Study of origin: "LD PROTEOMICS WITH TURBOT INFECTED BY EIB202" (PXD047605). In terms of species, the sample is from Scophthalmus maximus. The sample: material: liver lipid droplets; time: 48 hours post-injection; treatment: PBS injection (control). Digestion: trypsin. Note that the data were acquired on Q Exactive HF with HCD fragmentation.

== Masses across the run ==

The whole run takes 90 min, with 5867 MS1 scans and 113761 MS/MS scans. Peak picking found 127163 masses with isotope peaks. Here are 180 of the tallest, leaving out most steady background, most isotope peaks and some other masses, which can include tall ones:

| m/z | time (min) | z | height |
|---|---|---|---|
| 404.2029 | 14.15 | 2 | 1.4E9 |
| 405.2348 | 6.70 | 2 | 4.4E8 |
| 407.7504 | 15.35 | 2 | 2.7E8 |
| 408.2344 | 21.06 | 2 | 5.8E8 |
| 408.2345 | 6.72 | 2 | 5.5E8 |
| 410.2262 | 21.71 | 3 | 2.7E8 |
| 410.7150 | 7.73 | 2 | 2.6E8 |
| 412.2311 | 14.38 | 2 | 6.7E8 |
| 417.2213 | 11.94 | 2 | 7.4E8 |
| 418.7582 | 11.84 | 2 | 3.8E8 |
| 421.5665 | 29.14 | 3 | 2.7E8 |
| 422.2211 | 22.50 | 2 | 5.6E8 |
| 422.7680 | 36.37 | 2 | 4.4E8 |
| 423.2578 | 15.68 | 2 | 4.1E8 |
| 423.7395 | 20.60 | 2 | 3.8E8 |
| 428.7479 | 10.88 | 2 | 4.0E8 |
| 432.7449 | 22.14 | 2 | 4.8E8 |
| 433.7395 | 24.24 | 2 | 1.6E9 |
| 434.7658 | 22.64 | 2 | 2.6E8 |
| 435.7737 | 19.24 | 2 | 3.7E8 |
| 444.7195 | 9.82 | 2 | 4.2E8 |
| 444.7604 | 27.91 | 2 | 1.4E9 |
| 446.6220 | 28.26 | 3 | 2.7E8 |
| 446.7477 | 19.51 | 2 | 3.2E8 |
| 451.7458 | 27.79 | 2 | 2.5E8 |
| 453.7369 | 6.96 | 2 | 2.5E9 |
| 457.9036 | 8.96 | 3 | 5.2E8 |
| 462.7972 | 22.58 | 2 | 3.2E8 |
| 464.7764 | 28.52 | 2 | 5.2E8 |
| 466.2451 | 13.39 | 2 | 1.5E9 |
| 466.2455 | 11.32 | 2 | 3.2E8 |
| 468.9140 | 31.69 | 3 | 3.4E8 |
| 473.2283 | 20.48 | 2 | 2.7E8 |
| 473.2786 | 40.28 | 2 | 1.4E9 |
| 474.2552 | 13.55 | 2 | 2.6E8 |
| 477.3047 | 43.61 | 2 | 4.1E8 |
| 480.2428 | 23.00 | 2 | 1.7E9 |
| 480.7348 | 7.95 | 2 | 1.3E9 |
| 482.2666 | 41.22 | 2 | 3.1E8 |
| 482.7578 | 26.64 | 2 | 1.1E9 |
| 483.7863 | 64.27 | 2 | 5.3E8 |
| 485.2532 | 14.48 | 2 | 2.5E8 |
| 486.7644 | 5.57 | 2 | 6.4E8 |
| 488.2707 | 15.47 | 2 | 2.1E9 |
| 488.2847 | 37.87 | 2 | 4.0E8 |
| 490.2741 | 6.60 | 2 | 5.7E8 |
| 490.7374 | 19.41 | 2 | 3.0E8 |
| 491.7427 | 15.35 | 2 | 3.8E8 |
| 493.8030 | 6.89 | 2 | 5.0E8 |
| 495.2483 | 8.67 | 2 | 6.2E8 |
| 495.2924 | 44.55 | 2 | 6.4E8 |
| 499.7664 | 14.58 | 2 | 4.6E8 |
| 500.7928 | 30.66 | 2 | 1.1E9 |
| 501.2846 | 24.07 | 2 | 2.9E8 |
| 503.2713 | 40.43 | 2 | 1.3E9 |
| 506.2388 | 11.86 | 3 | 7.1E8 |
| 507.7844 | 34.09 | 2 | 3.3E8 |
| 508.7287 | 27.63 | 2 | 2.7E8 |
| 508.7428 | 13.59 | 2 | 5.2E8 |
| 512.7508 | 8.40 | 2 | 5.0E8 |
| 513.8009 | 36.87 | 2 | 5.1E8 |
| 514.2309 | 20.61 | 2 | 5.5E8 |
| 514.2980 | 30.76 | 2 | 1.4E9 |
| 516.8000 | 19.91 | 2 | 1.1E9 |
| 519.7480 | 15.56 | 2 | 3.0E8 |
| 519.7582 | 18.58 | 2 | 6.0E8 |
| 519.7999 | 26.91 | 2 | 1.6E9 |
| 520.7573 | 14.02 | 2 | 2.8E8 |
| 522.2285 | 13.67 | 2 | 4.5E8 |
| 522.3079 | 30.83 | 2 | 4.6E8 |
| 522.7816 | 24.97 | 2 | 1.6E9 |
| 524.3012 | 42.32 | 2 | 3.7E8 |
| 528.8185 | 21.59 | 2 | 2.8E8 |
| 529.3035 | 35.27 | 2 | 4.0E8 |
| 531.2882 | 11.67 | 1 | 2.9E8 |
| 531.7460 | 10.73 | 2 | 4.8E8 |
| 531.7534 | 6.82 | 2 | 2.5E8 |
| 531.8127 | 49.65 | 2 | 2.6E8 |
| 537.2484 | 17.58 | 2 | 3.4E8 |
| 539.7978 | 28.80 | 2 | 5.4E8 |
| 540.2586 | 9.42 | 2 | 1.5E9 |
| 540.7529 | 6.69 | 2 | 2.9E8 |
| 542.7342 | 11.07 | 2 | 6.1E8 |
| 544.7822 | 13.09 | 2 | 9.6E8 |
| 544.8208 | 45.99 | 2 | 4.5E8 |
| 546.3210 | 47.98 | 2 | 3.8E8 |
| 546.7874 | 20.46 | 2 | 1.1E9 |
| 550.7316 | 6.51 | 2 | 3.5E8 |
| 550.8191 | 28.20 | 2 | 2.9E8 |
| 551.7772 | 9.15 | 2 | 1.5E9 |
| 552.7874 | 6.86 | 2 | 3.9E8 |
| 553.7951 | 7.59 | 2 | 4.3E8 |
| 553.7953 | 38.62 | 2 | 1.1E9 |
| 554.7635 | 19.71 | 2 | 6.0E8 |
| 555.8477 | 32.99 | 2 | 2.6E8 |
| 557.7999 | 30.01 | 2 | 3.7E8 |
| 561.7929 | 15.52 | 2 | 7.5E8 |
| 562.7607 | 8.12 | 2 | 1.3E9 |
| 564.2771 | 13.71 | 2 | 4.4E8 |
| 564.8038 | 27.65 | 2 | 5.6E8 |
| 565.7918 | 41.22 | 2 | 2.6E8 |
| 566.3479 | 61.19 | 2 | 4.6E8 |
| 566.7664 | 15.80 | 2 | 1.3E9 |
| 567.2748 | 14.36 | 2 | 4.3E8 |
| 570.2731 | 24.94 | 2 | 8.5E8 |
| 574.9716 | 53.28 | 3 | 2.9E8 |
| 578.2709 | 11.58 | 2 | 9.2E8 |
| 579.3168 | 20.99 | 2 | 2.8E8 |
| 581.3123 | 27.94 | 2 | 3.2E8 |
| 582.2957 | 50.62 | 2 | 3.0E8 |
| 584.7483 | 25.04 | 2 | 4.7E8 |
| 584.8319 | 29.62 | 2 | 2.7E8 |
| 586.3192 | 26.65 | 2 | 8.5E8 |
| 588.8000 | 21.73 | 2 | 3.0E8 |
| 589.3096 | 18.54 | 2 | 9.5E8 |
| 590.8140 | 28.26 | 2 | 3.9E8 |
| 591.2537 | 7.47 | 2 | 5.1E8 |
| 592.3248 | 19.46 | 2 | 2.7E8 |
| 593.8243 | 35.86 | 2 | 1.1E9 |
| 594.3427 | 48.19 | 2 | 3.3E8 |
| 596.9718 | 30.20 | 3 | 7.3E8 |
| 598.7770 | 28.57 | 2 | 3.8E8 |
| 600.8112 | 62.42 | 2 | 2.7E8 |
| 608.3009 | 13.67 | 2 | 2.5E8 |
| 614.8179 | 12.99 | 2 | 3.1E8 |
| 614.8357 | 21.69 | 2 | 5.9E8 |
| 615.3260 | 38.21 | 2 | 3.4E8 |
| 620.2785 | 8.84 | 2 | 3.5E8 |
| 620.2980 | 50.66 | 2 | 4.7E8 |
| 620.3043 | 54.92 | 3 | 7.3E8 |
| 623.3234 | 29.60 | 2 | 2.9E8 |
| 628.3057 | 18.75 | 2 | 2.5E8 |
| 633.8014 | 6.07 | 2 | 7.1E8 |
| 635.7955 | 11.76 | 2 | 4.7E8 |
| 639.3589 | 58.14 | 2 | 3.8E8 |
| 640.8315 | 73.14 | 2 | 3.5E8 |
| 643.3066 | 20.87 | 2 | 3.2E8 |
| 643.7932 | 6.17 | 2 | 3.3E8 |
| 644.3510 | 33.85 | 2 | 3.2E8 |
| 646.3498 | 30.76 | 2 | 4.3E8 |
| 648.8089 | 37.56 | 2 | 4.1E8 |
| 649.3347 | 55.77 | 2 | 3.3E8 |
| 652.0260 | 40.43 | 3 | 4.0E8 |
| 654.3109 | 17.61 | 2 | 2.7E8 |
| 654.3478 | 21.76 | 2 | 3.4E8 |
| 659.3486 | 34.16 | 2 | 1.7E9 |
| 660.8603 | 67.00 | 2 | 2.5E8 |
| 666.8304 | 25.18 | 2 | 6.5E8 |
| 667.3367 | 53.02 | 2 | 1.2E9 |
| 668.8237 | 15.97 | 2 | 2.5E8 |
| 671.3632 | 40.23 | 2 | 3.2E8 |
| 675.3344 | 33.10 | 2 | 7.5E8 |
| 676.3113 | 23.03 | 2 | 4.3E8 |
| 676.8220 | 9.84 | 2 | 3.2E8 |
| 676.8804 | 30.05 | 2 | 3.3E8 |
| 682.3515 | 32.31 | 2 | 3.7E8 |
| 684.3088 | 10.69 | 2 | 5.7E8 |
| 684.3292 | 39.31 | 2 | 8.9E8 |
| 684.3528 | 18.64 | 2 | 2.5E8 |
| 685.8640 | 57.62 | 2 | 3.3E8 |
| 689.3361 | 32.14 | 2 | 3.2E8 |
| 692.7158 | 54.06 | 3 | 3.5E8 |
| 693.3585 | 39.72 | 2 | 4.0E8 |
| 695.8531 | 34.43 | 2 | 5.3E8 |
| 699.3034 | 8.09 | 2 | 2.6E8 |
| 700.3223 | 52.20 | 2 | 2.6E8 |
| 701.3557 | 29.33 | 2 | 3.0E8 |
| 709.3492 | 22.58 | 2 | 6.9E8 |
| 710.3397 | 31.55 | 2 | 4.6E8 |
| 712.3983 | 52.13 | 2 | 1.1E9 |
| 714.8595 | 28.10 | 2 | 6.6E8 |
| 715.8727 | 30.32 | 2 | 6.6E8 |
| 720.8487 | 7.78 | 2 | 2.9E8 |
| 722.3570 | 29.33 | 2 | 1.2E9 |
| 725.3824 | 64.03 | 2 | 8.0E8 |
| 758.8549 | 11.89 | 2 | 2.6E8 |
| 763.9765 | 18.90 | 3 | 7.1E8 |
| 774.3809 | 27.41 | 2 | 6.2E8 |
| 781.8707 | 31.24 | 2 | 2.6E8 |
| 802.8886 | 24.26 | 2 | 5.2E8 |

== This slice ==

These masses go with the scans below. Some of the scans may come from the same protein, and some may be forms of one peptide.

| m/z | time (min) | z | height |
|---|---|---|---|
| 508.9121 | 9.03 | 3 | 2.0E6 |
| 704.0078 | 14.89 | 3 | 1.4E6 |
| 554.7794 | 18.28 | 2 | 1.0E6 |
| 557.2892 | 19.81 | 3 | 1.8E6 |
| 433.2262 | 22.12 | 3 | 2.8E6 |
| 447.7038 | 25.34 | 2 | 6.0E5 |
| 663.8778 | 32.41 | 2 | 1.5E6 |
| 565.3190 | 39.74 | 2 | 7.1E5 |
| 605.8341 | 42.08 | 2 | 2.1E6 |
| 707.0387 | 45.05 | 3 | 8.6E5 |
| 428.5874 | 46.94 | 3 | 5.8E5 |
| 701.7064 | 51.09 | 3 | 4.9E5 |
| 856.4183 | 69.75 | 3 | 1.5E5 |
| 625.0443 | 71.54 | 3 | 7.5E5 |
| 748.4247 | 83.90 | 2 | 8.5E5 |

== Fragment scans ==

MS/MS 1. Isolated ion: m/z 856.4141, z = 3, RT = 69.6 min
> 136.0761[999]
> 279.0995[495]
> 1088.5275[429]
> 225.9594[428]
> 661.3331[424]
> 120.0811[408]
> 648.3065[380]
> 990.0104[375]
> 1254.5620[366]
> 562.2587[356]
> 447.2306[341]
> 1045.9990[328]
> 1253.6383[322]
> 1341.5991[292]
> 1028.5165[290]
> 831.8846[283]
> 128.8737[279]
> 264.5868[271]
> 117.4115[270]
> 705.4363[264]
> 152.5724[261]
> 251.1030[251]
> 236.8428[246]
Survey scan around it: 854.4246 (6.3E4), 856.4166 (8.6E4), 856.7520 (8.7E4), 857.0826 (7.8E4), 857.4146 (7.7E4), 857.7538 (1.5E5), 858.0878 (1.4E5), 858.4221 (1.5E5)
Proposed peptides:
* YDLGETLIAIHSPYWM(+15.99)VN(+0.98)NTGR, probability 0.80
Marked peaks: Y immonium = 136.0761; a2 = 251.1030; b2 = 279.0995; y4 = 447.2306; y5 = 562.2587; y6 = 661.3331; y14²⁺ = 831.8846; y19²⁺ = 1088.5275; y10 = 1254.5620; y11 = 1341.5991

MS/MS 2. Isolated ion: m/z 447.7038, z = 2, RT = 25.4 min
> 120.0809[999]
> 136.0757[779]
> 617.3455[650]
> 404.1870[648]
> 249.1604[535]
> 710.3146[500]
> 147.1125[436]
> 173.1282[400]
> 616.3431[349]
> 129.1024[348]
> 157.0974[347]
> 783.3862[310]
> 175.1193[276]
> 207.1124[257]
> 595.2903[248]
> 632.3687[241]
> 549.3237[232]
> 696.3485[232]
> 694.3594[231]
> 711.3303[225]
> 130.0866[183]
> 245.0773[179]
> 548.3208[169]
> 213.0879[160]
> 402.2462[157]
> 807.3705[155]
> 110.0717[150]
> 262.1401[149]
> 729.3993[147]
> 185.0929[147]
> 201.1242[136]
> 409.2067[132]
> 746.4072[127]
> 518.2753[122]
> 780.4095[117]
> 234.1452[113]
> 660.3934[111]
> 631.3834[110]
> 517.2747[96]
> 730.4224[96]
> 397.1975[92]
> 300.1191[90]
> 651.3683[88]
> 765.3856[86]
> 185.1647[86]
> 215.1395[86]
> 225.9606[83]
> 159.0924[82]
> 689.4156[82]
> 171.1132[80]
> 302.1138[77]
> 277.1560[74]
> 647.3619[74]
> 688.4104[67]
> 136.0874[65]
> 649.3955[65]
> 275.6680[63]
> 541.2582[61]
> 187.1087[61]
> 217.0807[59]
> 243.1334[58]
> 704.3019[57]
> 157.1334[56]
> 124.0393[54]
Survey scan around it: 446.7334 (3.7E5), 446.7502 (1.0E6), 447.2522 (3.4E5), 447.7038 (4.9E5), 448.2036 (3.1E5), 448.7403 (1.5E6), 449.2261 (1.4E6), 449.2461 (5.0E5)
Proposed peptides:
* SPDWFDK, probability 0.99
Marked peaks: F immonium = 120.0809; y1-H2O = 129.1024; y1-NH3 = 130.0866; y1 = 147.1125; a2 = 157.0974; W immonium = 159.0924; b2 = 185.0929; y2 = 262.1401; b3 = 300.1191; y6²⁺ = 404.1870; y3 = 409.2067; y4 = 595.2903; y5 = 710.3146; y6 = 807.3705

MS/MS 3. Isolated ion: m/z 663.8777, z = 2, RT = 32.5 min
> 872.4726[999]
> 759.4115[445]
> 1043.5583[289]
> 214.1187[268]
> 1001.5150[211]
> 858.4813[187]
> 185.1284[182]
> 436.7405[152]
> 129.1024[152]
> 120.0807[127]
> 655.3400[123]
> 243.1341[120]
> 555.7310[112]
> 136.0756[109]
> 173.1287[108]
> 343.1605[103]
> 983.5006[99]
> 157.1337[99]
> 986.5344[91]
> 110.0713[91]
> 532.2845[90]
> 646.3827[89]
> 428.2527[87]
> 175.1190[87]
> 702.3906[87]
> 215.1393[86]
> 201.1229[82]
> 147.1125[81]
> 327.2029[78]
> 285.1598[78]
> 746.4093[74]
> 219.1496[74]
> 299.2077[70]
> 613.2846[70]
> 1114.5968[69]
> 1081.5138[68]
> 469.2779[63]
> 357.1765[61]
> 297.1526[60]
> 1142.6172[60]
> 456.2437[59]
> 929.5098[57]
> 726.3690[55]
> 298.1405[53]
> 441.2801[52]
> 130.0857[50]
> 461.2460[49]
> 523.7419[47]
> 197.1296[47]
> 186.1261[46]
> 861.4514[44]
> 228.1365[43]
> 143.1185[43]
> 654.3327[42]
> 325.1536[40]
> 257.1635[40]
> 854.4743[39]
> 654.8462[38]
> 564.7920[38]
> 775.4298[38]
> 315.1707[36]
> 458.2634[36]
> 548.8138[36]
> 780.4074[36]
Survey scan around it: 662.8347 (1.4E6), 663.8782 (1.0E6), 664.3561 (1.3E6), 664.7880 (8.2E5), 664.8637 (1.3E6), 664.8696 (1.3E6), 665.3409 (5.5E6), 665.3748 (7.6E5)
Proposed peptides:
* ALVGGAVGGIAGAASR, probability 0.99
Marked peaks: a2 = 157.1337; y1 = 175.1190; b2 = 185.1284; internal VGG = 214.1187; internal GAV = 228.1365; internal LVGG = 327.2029; a6 = 441.2801; y5 = 461.2460; b6 = 469.2779; y6 = 532.2845; y8 = 702.3906; y9 = 759.4115; y10 = 858.4813; y11 = 929.5098; y12 = 986.5344; y13 = 1043.5583; y14 = 1142.6172

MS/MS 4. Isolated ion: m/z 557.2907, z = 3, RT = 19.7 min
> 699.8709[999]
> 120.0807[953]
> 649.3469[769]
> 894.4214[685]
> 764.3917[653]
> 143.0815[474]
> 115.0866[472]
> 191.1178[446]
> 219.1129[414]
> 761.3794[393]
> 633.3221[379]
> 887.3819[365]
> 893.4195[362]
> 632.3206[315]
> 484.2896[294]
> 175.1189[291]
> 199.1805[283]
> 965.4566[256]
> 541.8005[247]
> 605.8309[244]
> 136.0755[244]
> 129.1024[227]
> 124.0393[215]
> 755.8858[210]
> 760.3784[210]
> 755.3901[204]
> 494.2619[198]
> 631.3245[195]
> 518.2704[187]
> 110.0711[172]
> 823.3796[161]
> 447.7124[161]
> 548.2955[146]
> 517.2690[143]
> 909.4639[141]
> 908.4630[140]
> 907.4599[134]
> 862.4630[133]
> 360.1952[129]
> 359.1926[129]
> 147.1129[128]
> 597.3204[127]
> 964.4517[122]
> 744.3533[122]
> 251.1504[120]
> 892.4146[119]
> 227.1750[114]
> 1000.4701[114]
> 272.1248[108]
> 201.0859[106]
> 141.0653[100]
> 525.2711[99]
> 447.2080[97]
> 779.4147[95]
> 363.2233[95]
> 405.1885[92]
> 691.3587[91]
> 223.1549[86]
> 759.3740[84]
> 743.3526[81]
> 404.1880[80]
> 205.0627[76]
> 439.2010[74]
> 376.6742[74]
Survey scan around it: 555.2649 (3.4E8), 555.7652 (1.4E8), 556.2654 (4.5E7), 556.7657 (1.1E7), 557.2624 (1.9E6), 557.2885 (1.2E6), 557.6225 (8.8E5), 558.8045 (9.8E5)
Proposed peptides:
* AAETSQDIESLRPPR, probability 0.99
Marked peaks: a2 = 115.0866; b2 = 143.0815; y1 = 175.1189; b3 = 272.1248; y6²⁺ = 363.2233; y8²⁺ = 484.2896; y9²⁺ = 541.8005; y10-NH3²⁺ = 597.3204; y10²⁺ = 605.8309; y11²⁺ = 649.3469; y12-NH3²⁺ = 691.3587; y12²⁺ = 699.8709; y13-H2O²⁺ = 755.3901; y13-NH3²⁺ = 755.8858; y13²⁺ = 764.3917

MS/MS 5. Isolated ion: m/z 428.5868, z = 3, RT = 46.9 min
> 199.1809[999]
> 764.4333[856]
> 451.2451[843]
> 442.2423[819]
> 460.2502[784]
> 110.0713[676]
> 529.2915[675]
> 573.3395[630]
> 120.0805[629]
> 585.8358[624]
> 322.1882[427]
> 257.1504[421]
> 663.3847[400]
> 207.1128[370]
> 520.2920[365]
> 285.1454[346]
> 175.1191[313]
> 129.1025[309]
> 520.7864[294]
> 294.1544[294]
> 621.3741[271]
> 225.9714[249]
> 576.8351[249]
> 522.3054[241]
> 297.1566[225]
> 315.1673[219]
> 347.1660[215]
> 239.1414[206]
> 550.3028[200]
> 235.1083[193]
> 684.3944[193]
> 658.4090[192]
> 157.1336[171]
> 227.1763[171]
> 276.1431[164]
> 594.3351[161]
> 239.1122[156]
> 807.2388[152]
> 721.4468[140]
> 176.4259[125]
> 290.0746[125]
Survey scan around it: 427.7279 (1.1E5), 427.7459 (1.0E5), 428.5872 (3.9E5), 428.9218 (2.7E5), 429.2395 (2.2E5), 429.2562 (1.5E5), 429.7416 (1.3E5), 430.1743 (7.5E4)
Proposed peptides:
* LLGVHTLVEFR, probability 0.99
Marked peaks: H immonium = 110.0713; F immonium = 120.0805; y1 = 175.1191; a2 = 199.1809; b2 = 227.1763; internal HT = 239.1122; internal GVH = 294.1544; y2 = 322.1882; y7-H2O²⁺ = 442.2423; y7²⁺ = 451.2451; y9-H2O²⁺ = 520.2920; y9-NH3²⁺ = 520.7864; y9²⁺ = 529.2915; y4 = 550.3028; y10-H2O²⁺ = 576.8351; y10²⁺ = 585.8358; b6 = 621.3741; y5 = 663.3847; y6 = 764.4333

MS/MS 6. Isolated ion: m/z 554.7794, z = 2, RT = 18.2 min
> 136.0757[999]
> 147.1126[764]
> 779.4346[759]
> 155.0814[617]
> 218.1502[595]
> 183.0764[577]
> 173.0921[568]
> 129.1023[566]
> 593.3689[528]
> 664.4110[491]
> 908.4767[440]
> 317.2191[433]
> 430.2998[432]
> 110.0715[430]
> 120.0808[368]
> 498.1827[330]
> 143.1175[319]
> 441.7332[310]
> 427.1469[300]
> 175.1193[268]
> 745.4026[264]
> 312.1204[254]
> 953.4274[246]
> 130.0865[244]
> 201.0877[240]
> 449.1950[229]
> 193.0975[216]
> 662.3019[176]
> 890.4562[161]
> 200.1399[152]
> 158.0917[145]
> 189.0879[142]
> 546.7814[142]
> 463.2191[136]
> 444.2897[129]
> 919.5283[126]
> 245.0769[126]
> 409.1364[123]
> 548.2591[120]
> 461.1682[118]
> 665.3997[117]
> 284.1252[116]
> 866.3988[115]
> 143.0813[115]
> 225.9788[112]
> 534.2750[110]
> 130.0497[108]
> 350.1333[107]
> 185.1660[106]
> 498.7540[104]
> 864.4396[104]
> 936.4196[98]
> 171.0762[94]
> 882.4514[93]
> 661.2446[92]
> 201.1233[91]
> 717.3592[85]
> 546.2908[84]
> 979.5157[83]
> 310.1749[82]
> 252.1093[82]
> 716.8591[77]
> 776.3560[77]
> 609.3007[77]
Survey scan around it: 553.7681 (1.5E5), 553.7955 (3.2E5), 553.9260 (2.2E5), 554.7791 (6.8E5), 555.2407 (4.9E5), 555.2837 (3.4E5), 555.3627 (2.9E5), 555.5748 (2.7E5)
Proposed peptides:
* EAEDAYLVAK, probability 0.99
Marked peaks: y1-H2O = 129.1023; y1-NH3 = 130.0865; Y immonium = 136.0757; y1 = 147.1126; a2 = 173.0921; b2-H2O = 183.0764; y2-H2O = 200.1399; b2 = 201.0877; y2-NH3 = 201.1233; y2 = 218.1502; internal ED = 245.0769; b3-H2O = 312.1204; y3 = 317.2191; internal DAY = 350.1333; b4-H2O = 427.1469; y4 = 430.2998; internal DAYL = 463.2191; b5-H2O = 498.1827; y5 = 593.3689; b6-H2O = 661.2446; y6 = 664.4110; y7 = 779.4346; y8-H2O = 890.4562; y8 = 908.4767; y9 = 979.5157
Likely co-fragmented peptide: NAC(+57.02)DHLSGFNVC(+57.02)NR [z=3] - y1 = 175.1193; y3 = 449.1950; y4 = 548.2591; y5 = 662.3019; y7 = 866.3988; y8 = 953.4274

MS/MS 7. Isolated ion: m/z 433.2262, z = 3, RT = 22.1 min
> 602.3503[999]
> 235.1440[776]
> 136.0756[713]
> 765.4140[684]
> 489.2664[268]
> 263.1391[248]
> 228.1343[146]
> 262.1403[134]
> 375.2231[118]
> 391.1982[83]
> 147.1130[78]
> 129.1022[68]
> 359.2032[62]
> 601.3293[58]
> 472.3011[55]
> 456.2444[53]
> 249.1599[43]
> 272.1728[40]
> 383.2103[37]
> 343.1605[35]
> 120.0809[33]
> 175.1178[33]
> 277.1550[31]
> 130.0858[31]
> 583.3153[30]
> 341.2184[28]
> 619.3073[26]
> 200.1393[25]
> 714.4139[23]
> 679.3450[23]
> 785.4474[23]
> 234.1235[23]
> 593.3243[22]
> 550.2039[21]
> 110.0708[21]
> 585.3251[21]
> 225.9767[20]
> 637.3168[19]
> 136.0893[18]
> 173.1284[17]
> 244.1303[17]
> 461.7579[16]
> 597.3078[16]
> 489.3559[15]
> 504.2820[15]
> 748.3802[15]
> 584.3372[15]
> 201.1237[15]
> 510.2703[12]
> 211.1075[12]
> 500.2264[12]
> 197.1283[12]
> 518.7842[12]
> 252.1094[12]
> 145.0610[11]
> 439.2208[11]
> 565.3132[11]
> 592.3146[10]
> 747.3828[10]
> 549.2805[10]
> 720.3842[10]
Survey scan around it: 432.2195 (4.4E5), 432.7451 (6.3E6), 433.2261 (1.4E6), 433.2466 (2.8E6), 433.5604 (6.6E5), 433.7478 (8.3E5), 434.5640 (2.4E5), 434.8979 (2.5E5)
Proposed peptides:
* NFNHALELSPR, probability 0.90
Marked peaks: H immonium = 110.0708; F immonium = 120.0809; y1 = 175.1178; y4-NH3²⁺ = 228.1343; a2 = 234.1235; y2 = 272.1728; y3 = 359.2032; y8²⁺ = 461.7579; y9-NH3²⁺ = 510.2703; y9²⁺ = 518.7842; y5-H2O = 583.3153; y10²⁺ = 592.3146; y5 = 601.3293; y6 = 714.4139; y7 = 785.4474

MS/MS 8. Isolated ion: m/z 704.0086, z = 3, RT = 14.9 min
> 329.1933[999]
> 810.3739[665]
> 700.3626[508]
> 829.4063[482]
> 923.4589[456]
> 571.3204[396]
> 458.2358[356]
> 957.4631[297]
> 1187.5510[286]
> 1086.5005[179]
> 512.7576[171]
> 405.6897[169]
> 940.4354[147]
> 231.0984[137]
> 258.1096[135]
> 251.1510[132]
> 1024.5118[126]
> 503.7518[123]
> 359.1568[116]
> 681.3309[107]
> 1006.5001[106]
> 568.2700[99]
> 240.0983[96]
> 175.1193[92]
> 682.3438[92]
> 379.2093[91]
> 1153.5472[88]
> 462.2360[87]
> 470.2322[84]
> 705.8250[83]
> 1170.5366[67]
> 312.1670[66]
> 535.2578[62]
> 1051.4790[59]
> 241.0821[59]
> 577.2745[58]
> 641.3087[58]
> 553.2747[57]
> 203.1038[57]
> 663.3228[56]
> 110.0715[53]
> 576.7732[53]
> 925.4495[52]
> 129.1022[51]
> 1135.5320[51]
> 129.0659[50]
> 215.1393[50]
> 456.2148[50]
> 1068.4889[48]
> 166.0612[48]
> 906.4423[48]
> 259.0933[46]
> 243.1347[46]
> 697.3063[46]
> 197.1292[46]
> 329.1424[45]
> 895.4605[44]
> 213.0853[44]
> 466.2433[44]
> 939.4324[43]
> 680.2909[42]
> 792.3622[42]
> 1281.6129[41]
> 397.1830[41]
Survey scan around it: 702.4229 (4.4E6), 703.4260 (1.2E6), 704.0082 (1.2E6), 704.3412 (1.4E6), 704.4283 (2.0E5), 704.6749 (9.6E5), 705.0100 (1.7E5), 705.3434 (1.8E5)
Proposed peptides:
* IHQSSQEITEQEELEPGR, probability 0.98
Marked peaks: H immonium = 110.0715; y1 = 175.1193; internal IT-H2O = 197.1292; internal TE-CO = 203.1038; internal TE-H2O = 213.0853; internal IT = 215.1393; internal TE = 231.0984; internal QE-H2O = 240.0983; internal EE-H2O = 241.0821; internal EI = 243.1347; b2 = 251.1510; internal QE = 258.1096; internal EE = 259.0933; y3-NH3 = 312.1670; y3 = 329.1933; internal TEQ = 359.1568; b3 = 379.2093; b7-NH3²⁺ = 397.1830; b7²⁺ = 405.6897; y4 = 458.2358; b8²⁺ = 462.2360; b4 = 466.2433; y8-H2O²⁺ = 470.2322; b9-H2O²⁺ = 503.7518; b9²⁺ = 512.7576; b5-H2O = 535.2578; b5 = 553.2747; b10-H2O²⁺ = 568.2700; y5 = 571.3204; b10²⁺ = 577.2745; b11²⁺ = 641.3087; b6-H2O = 663.3228; b6 = 681.3309; y6 = 700.3626; b12²⁺ = 705.8250; b7-H2O = 792.3622; b7 = 810.3739; y7 = 829.4063; a8 = 895.4605; b8-NH3 = 906.4423; b8 = 923.4589; y8-NH3 = 940.4354; y8 = 957.4631; b9-H2O = 1006.5001; b9 = 1024.5118; y9-H2O = 1068.4889; y9 = 1086.5005; b10-H2O = 1135.5320; b10 = 1153.5472; y10-NH3 = 1170.5366; y10 = 1187.5510; b11 = 1281.6129

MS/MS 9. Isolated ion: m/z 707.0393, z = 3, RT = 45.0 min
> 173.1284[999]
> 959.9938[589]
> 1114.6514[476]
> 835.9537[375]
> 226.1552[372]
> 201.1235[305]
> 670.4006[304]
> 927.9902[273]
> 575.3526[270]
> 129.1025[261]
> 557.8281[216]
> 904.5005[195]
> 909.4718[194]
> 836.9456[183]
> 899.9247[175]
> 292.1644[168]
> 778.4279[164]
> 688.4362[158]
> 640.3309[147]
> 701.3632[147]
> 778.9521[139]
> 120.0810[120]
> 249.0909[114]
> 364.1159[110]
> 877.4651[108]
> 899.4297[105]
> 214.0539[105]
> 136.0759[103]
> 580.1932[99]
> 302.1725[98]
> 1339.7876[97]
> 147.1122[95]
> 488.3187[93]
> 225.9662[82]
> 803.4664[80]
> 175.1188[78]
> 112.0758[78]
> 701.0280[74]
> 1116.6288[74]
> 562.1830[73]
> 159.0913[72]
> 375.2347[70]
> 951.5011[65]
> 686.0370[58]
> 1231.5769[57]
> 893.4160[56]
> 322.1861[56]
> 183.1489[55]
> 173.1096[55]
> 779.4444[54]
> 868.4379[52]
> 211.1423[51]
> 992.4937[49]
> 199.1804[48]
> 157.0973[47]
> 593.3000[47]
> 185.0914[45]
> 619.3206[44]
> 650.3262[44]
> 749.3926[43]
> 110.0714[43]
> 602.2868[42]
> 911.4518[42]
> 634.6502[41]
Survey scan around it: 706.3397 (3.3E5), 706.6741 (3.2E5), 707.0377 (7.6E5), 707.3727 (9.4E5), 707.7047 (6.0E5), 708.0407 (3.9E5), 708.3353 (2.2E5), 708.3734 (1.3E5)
Proposed peptides:
* SITM(+15.99)DSEPKPLTDISIVTR, probability 0.99
Marked peaks: a2 = 173.1284; y1 = 175.1188; internal PL-CO = 183.1489; b2 = 201.1235; internal PL = 211.1423; internal PK = 226.1552; internal TM(+15.99) = 249.0909; b3 = 302.1725; internal TM(+15.99)D = 364.1159; y3 = 375.2347; y4 = 488.3187; y10²⁺ = 557.8281; y5 = 575.3526; y17³⁺ = 640.3309; y12²⁺ = 670.4006; y6 = 688.4362; prec-H2O³⁺ = 701.0280; prec-NH3³⁺ = 701.3632; y7 = 803.4664; y15²⁺ = 835.9537; y16-CH4SO²⁺ = 877.4651; y8 = 904.5005; y16²⁺ = 909.4718; y17-CH4SO²⁺ = 927.9902; y17²⁺ = 959.9938; y10 = 1114.6514; y12 = 1339.7876

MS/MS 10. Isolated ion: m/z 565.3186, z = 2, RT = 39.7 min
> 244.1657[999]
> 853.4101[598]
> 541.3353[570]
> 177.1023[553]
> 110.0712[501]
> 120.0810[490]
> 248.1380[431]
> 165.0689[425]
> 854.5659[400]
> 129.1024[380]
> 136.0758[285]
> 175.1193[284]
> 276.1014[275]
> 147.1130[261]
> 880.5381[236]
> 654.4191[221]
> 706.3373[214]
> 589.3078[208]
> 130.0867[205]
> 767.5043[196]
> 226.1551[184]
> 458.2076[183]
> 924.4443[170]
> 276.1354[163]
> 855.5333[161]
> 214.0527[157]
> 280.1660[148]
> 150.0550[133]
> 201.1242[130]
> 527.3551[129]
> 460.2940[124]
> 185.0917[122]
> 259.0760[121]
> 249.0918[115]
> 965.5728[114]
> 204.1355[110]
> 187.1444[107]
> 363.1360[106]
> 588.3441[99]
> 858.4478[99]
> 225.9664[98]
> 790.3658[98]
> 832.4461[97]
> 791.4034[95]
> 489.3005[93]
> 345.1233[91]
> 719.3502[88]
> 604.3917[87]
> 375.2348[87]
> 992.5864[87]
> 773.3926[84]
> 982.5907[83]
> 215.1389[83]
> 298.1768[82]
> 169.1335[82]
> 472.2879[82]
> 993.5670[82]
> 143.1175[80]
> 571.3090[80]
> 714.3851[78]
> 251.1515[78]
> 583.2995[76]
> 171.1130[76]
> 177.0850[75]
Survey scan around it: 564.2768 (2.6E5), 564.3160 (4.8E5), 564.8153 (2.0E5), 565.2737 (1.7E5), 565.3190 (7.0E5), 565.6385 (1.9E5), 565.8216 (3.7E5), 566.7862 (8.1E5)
Proposed peptides:
* M(+15.99)QSILPSIPK, probability 0.99
Marked peaks: y1-H2O = 129.1024; y1-NH3 = 130.0867; y1 = 147.1130; y2-H2O = 226.1551; y2 = 244.1657; b2-NH3 = 259.0760; b2 = 276.1014; internal LPS-H2O = 280.1660; internal LPS = 298.1768; b3-H2O = 345.1233; b3 = 363.1360; b4-H2O = 458.2076; y5 = 541.3353; b5 = 589.3078; y6 = 654.4191; y7 = 767.5043; b7 = 773.3926; y9-NH3 = 965.5728; y9 = 982.5907

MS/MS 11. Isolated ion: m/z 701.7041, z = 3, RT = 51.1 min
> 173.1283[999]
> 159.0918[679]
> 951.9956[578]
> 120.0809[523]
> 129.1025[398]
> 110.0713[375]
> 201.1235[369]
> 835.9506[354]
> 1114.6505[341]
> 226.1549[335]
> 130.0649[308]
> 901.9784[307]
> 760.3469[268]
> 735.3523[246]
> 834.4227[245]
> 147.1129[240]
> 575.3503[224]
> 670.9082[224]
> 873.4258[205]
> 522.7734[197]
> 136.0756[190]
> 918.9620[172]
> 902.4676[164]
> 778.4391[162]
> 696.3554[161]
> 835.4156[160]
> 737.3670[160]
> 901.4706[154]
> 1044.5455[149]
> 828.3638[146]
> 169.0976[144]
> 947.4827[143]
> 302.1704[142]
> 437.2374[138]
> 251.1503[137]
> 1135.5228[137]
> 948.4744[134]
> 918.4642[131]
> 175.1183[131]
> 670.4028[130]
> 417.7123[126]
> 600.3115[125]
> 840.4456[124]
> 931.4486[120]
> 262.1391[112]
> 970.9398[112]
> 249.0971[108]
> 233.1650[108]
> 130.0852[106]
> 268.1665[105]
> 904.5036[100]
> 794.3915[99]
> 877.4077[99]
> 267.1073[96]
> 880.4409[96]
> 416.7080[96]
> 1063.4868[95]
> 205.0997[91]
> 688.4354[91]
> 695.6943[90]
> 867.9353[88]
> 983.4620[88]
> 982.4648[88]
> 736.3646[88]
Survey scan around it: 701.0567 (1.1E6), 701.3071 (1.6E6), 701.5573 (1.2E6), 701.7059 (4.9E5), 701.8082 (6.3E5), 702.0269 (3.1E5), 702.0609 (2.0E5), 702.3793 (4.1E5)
Relative to scan 9, this peptide measures about 16.01 Da lighter. Recurring here: scan 9's b3, y1, y5, y6, y8, y10, y12²⁺ and y15²⁺. Shifted by that mass, divided by the ion's charge: that scan's y16²⁺ to 901.4706, y17²⁺ to 951.9956.
Proposed peptides:
* SITMDSEPKPLTDISIVTR, probability 0.99
Marked peaks: a2 = 173.1283; y1 = 175.1183; b2 = 201.1235; b3 = 302.1704; y5 = 575.3503; y12²⁺ = 670.4028; y6 = 688.4354; prec-H2O³⁺ = 695.6943; y14²⁺ = 778.4391; y15²⁺ = 835.9506; y16²⁺ = 901.4706; y16²⁺ iso1 = 901.9784; y8 = 904.5036; y17²⁺ = 951.9956; y10 = 1114.6505

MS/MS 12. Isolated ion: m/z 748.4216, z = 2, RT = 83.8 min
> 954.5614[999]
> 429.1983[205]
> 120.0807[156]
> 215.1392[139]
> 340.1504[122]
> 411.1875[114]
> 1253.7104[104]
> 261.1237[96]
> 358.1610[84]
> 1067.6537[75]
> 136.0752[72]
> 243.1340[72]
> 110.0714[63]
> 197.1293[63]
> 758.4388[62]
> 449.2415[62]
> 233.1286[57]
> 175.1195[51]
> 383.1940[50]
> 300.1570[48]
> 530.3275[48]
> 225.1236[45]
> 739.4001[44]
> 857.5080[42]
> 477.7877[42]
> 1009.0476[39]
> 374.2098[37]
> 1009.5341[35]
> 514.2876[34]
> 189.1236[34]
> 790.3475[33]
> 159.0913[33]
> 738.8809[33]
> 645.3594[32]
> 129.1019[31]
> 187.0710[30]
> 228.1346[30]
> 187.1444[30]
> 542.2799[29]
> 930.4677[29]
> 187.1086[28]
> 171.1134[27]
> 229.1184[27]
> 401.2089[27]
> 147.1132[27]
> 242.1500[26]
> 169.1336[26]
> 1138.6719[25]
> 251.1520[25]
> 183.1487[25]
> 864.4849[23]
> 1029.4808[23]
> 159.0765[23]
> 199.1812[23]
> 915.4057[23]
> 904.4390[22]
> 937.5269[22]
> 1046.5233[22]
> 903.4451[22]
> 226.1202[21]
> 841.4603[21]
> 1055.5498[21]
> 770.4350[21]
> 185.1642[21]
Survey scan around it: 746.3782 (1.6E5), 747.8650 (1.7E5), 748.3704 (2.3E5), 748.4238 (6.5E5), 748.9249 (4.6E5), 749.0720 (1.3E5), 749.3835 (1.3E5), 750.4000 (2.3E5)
Proposed peptides:
* EIDALPVLDELLR, probability 0.99
Marked peaks: internal DA-CO = 159.0765; internal PV-CO = 169.1336; y1 = 175.1195; internal DA = 187.0710; internal PV = 197.1293; a2 = 215.1392; b2-H2O = 225.1236; internal ID = 229.1184; b2 = 243.1340; internal IDA = 300.1570; b3-H2O = 340.1504; b3 = 358.1610; b4-H2O = 411.1875; b4 = 429.1983; y8²⁺ = 477.7877; a5 = 514.2876; y4 = 530.3275; b5 = 542.2799; y5 = 645.3594; y6 = 758.4388; y7 = 857.5080; y8-NH3 = 937.5269; y8 = 954.5614; y9 = 1067.6537; y10 = 1138.6719; y11 = 1253.7104

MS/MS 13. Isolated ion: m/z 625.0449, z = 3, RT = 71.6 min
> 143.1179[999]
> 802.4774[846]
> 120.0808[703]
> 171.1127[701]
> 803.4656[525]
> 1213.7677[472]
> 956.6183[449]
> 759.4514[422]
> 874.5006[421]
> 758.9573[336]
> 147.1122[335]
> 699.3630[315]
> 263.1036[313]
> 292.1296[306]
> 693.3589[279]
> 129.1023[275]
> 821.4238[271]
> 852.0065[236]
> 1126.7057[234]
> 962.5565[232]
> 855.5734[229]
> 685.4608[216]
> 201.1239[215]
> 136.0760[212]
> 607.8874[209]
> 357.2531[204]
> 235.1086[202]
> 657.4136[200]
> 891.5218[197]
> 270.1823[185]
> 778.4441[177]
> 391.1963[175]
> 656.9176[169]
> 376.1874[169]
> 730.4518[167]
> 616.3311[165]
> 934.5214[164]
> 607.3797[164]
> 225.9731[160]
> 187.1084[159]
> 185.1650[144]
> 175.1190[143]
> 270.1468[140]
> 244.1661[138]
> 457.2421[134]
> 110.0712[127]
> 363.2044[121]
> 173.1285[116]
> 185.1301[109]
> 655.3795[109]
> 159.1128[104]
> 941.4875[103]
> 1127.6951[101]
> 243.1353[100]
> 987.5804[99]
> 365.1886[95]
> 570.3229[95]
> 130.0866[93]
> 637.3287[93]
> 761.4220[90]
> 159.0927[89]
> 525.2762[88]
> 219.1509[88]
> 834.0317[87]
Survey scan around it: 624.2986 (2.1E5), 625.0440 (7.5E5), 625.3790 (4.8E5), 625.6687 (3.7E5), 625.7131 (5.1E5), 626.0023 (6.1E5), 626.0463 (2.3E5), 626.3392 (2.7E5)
Proposed peptides:
* GLVSGFVSGITGIVTKPIK, probability 0.99
Marked peaks: F immonium = 120.0808; y1-H2O = 129.1023; y1-NH3 = 130.0866; a2 = 143.1179; y1 = 147.1122; internal VS-CO = 159.1128; b2 = 171.1127; internal VT-CO = 173.1285; internal VS = 187.1084; internal VT = 201.1239; b3 = 270.1823; internal SGF = 292.1296; y3 = 357.2531; internal VSGF = 391.1963; y12²⁺ = 607.3797; y13²⁺ = 656.9176; y13²⁺ iso1 = 657.4136; y6 = 685.4608; y14²⁺ = 730.4518; y15²⁺ = 758.9573; y16²⁺ = 802.4774; y17²⁺ = 852.0065; y8 = 855.5734; y9 = 956.6183; y11 = 1126.7057; y12 = 1213.7677

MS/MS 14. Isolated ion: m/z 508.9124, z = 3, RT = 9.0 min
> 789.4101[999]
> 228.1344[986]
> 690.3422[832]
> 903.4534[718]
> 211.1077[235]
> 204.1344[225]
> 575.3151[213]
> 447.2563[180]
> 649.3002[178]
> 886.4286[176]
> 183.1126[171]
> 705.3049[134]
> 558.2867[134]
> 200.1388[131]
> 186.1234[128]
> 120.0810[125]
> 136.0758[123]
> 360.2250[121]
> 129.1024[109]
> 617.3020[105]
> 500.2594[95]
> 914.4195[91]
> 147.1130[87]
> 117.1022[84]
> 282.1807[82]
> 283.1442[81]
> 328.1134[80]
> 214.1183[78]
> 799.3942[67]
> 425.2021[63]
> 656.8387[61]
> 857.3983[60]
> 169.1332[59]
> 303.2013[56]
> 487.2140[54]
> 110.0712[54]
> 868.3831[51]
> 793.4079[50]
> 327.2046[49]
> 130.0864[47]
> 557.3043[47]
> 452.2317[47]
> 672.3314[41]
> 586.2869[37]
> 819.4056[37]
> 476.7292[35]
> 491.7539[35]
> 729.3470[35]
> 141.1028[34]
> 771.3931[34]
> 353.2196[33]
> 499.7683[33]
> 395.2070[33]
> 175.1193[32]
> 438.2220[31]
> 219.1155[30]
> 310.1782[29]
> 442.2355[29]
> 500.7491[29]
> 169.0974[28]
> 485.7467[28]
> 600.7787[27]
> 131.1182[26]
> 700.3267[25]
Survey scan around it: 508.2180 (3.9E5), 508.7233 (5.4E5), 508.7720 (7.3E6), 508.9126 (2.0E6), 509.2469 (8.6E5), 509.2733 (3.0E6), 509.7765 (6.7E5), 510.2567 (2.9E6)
Proposed peptides:
* VQPDDIGAHM(+15.99)NVGR, probability 0.90
Marked peaks: H immonium = 110.0712; y1 = 175.1193; a2 = 200.1388; b2-NH3 = 211.1077; b2 = 228.1344; internal PDD = 328.1134; y9²⁺ = 485.7467; y11²⁺ = 600.7787; y12-CH4SO²⁺ = 617.3020; y12²⁺ = 649.3002; y6 = 729.3470; y8-CH4SO = 793.4079; y8 = 857.3983
Likely co-fragmented peptide: INVDQSGVGK [z=2] - y1 = 147.1130; y2 = 204.1344; y3 = 303.2013; b3 = 327.2046; y4 = 360.2250; y5 = 447.2563; y6 = 575.3151; y7 = 690.3422; y8 = 789.4101; y9 = 903.4534

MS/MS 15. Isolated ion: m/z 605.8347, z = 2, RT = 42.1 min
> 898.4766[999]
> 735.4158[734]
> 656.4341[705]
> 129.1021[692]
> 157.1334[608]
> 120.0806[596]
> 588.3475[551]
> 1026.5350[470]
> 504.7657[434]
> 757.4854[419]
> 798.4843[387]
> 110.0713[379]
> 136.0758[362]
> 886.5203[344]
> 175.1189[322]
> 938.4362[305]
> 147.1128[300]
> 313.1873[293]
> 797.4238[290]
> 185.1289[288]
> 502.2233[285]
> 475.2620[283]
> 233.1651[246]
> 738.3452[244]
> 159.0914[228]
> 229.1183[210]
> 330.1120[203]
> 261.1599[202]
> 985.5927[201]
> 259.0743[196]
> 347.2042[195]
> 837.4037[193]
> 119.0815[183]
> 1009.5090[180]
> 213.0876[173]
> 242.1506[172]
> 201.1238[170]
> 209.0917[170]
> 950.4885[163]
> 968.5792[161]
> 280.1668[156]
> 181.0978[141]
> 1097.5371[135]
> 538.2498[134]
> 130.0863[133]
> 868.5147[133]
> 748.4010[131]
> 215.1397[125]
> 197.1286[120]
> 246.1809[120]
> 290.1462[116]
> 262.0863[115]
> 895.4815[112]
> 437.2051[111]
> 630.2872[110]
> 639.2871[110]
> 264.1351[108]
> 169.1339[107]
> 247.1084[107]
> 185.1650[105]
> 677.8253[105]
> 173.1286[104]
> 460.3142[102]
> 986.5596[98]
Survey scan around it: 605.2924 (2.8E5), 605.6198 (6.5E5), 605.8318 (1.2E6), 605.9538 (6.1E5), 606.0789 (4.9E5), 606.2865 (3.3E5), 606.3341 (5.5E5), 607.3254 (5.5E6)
Proposed peptides:
* ALQYFLQATR, probability 0.99
Marked peaks: F immonium = 120.0806; Y immonium = 136.0758; a2 = 157.1334; y1 = 175.1189; b2 = 185.1289; b3 = 313.1873; y3 = 347.2042; y4 = 475.2620; y8-H2O²⁺ = 504.7657; y5 = 588.3475; y6 = 735.4158; y7 = 898.4766; y8-NH3 = 1009.5090; y8 = 1026.5350

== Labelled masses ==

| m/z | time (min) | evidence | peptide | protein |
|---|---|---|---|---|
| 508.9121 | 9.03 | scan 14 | VQPDDIGAHM(+15.99)NVGR | Protein O-mannosyl-transferase TMTC3 (A0A2U9BWX8) |
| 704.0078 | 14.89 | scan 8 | IHQSSQEITEQEELEPGR | Putative vacuolar protein sorting-associated protein 13A (A0A2U9BUI3) |
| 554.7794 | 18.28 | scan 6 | EAEDAYLVAK | Protein O-mannosyl-transferase TMTC3 (A0A2U9BWX8) |
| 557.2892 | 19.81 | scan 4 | AAETSQDIESLRPPR | Putative vacuolar protein sorting-associated protein 13A (A0A2U9BUI3) |
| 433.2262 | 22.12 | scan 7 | NFNHALELSPR | Protein O-mannosyl-transferase TMTC3 (A0A2U9BWX8) |
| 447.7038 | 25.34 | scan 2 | SPDWFDK | TMEM242 |
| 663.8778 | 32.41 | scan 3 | ALVGGAVGGIAGAASR | Putative vacuolar protein sorting-associated protein 13A (A0A2U9BUI3) |
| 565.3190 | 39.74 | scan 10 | M(+15.99)QSILPSIPK | TMEM242 |
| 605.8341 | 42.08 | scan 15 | ALQYFLQATR | Protein O-mannosyl-transferase TMTC3 (A0A2U9BWX8) |
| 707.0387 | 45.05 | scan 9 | SITM(+15.99)DSEPKPLTDISIVTR | Putative vacuolar protein sorting-associated protein 13A (A0A2U9BUI3) |
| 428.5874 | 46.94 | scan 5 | LLGVHTLVEFR | TMEM242 |
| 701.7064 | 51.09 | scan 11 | SITMDSEPKPLTDISIVTR | Putative vacuolar protein sorting-associated protein 13A (A0A2U9BUI3) |
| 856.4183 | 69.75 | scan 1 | YDLGETLIAIHSPYWM(+15.99)VN(+0.98)NTGR (uncertain) | Putative vacuolar protein sorting-associated protein 13A (A0A2U9BUI3), if the peptide is right |
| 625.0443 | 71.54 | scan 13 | GLVSGFVSGITGIVTKPIK | Putative vacuolar protein sorting-associated protein 13A (A0A2U9BUI3) |
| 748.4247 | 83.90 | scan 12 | EIDALPVLDELLR | Protein O-mannosyl-transferase TMTC3 (A0A2U9BWX8) |

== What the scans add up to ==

- Scans 2, 5 and 10: 3 peptides of Transmembrane protein 242 (TMEM242, A0A2U9CUZ2). These scans cover residues 45-51, 92-102 and 105-114 of its 132 residues.
- Scans 3, 4, 8, 9, 11 and 13: 5 peptides of Putative vacuolar protein sorting-associated protein 13A (SMAX5B_016521, A0A2U9BUI3). These scans cover residues 2498-2515, 2744-2762, 2982-2997, 3040-3058 and 3101-3115 of its 3249 residues. Scan 1 may belong here too.
- Scans 6, 7, 12, 14 and 15: 5 peptides of Protein O-mannosyl-transferase TMTC3 (F2P81_006260, A0A2U9BWX8). These scans cover residues 465-488, 498-507, 619-629 and 718-730 of its 934 residues.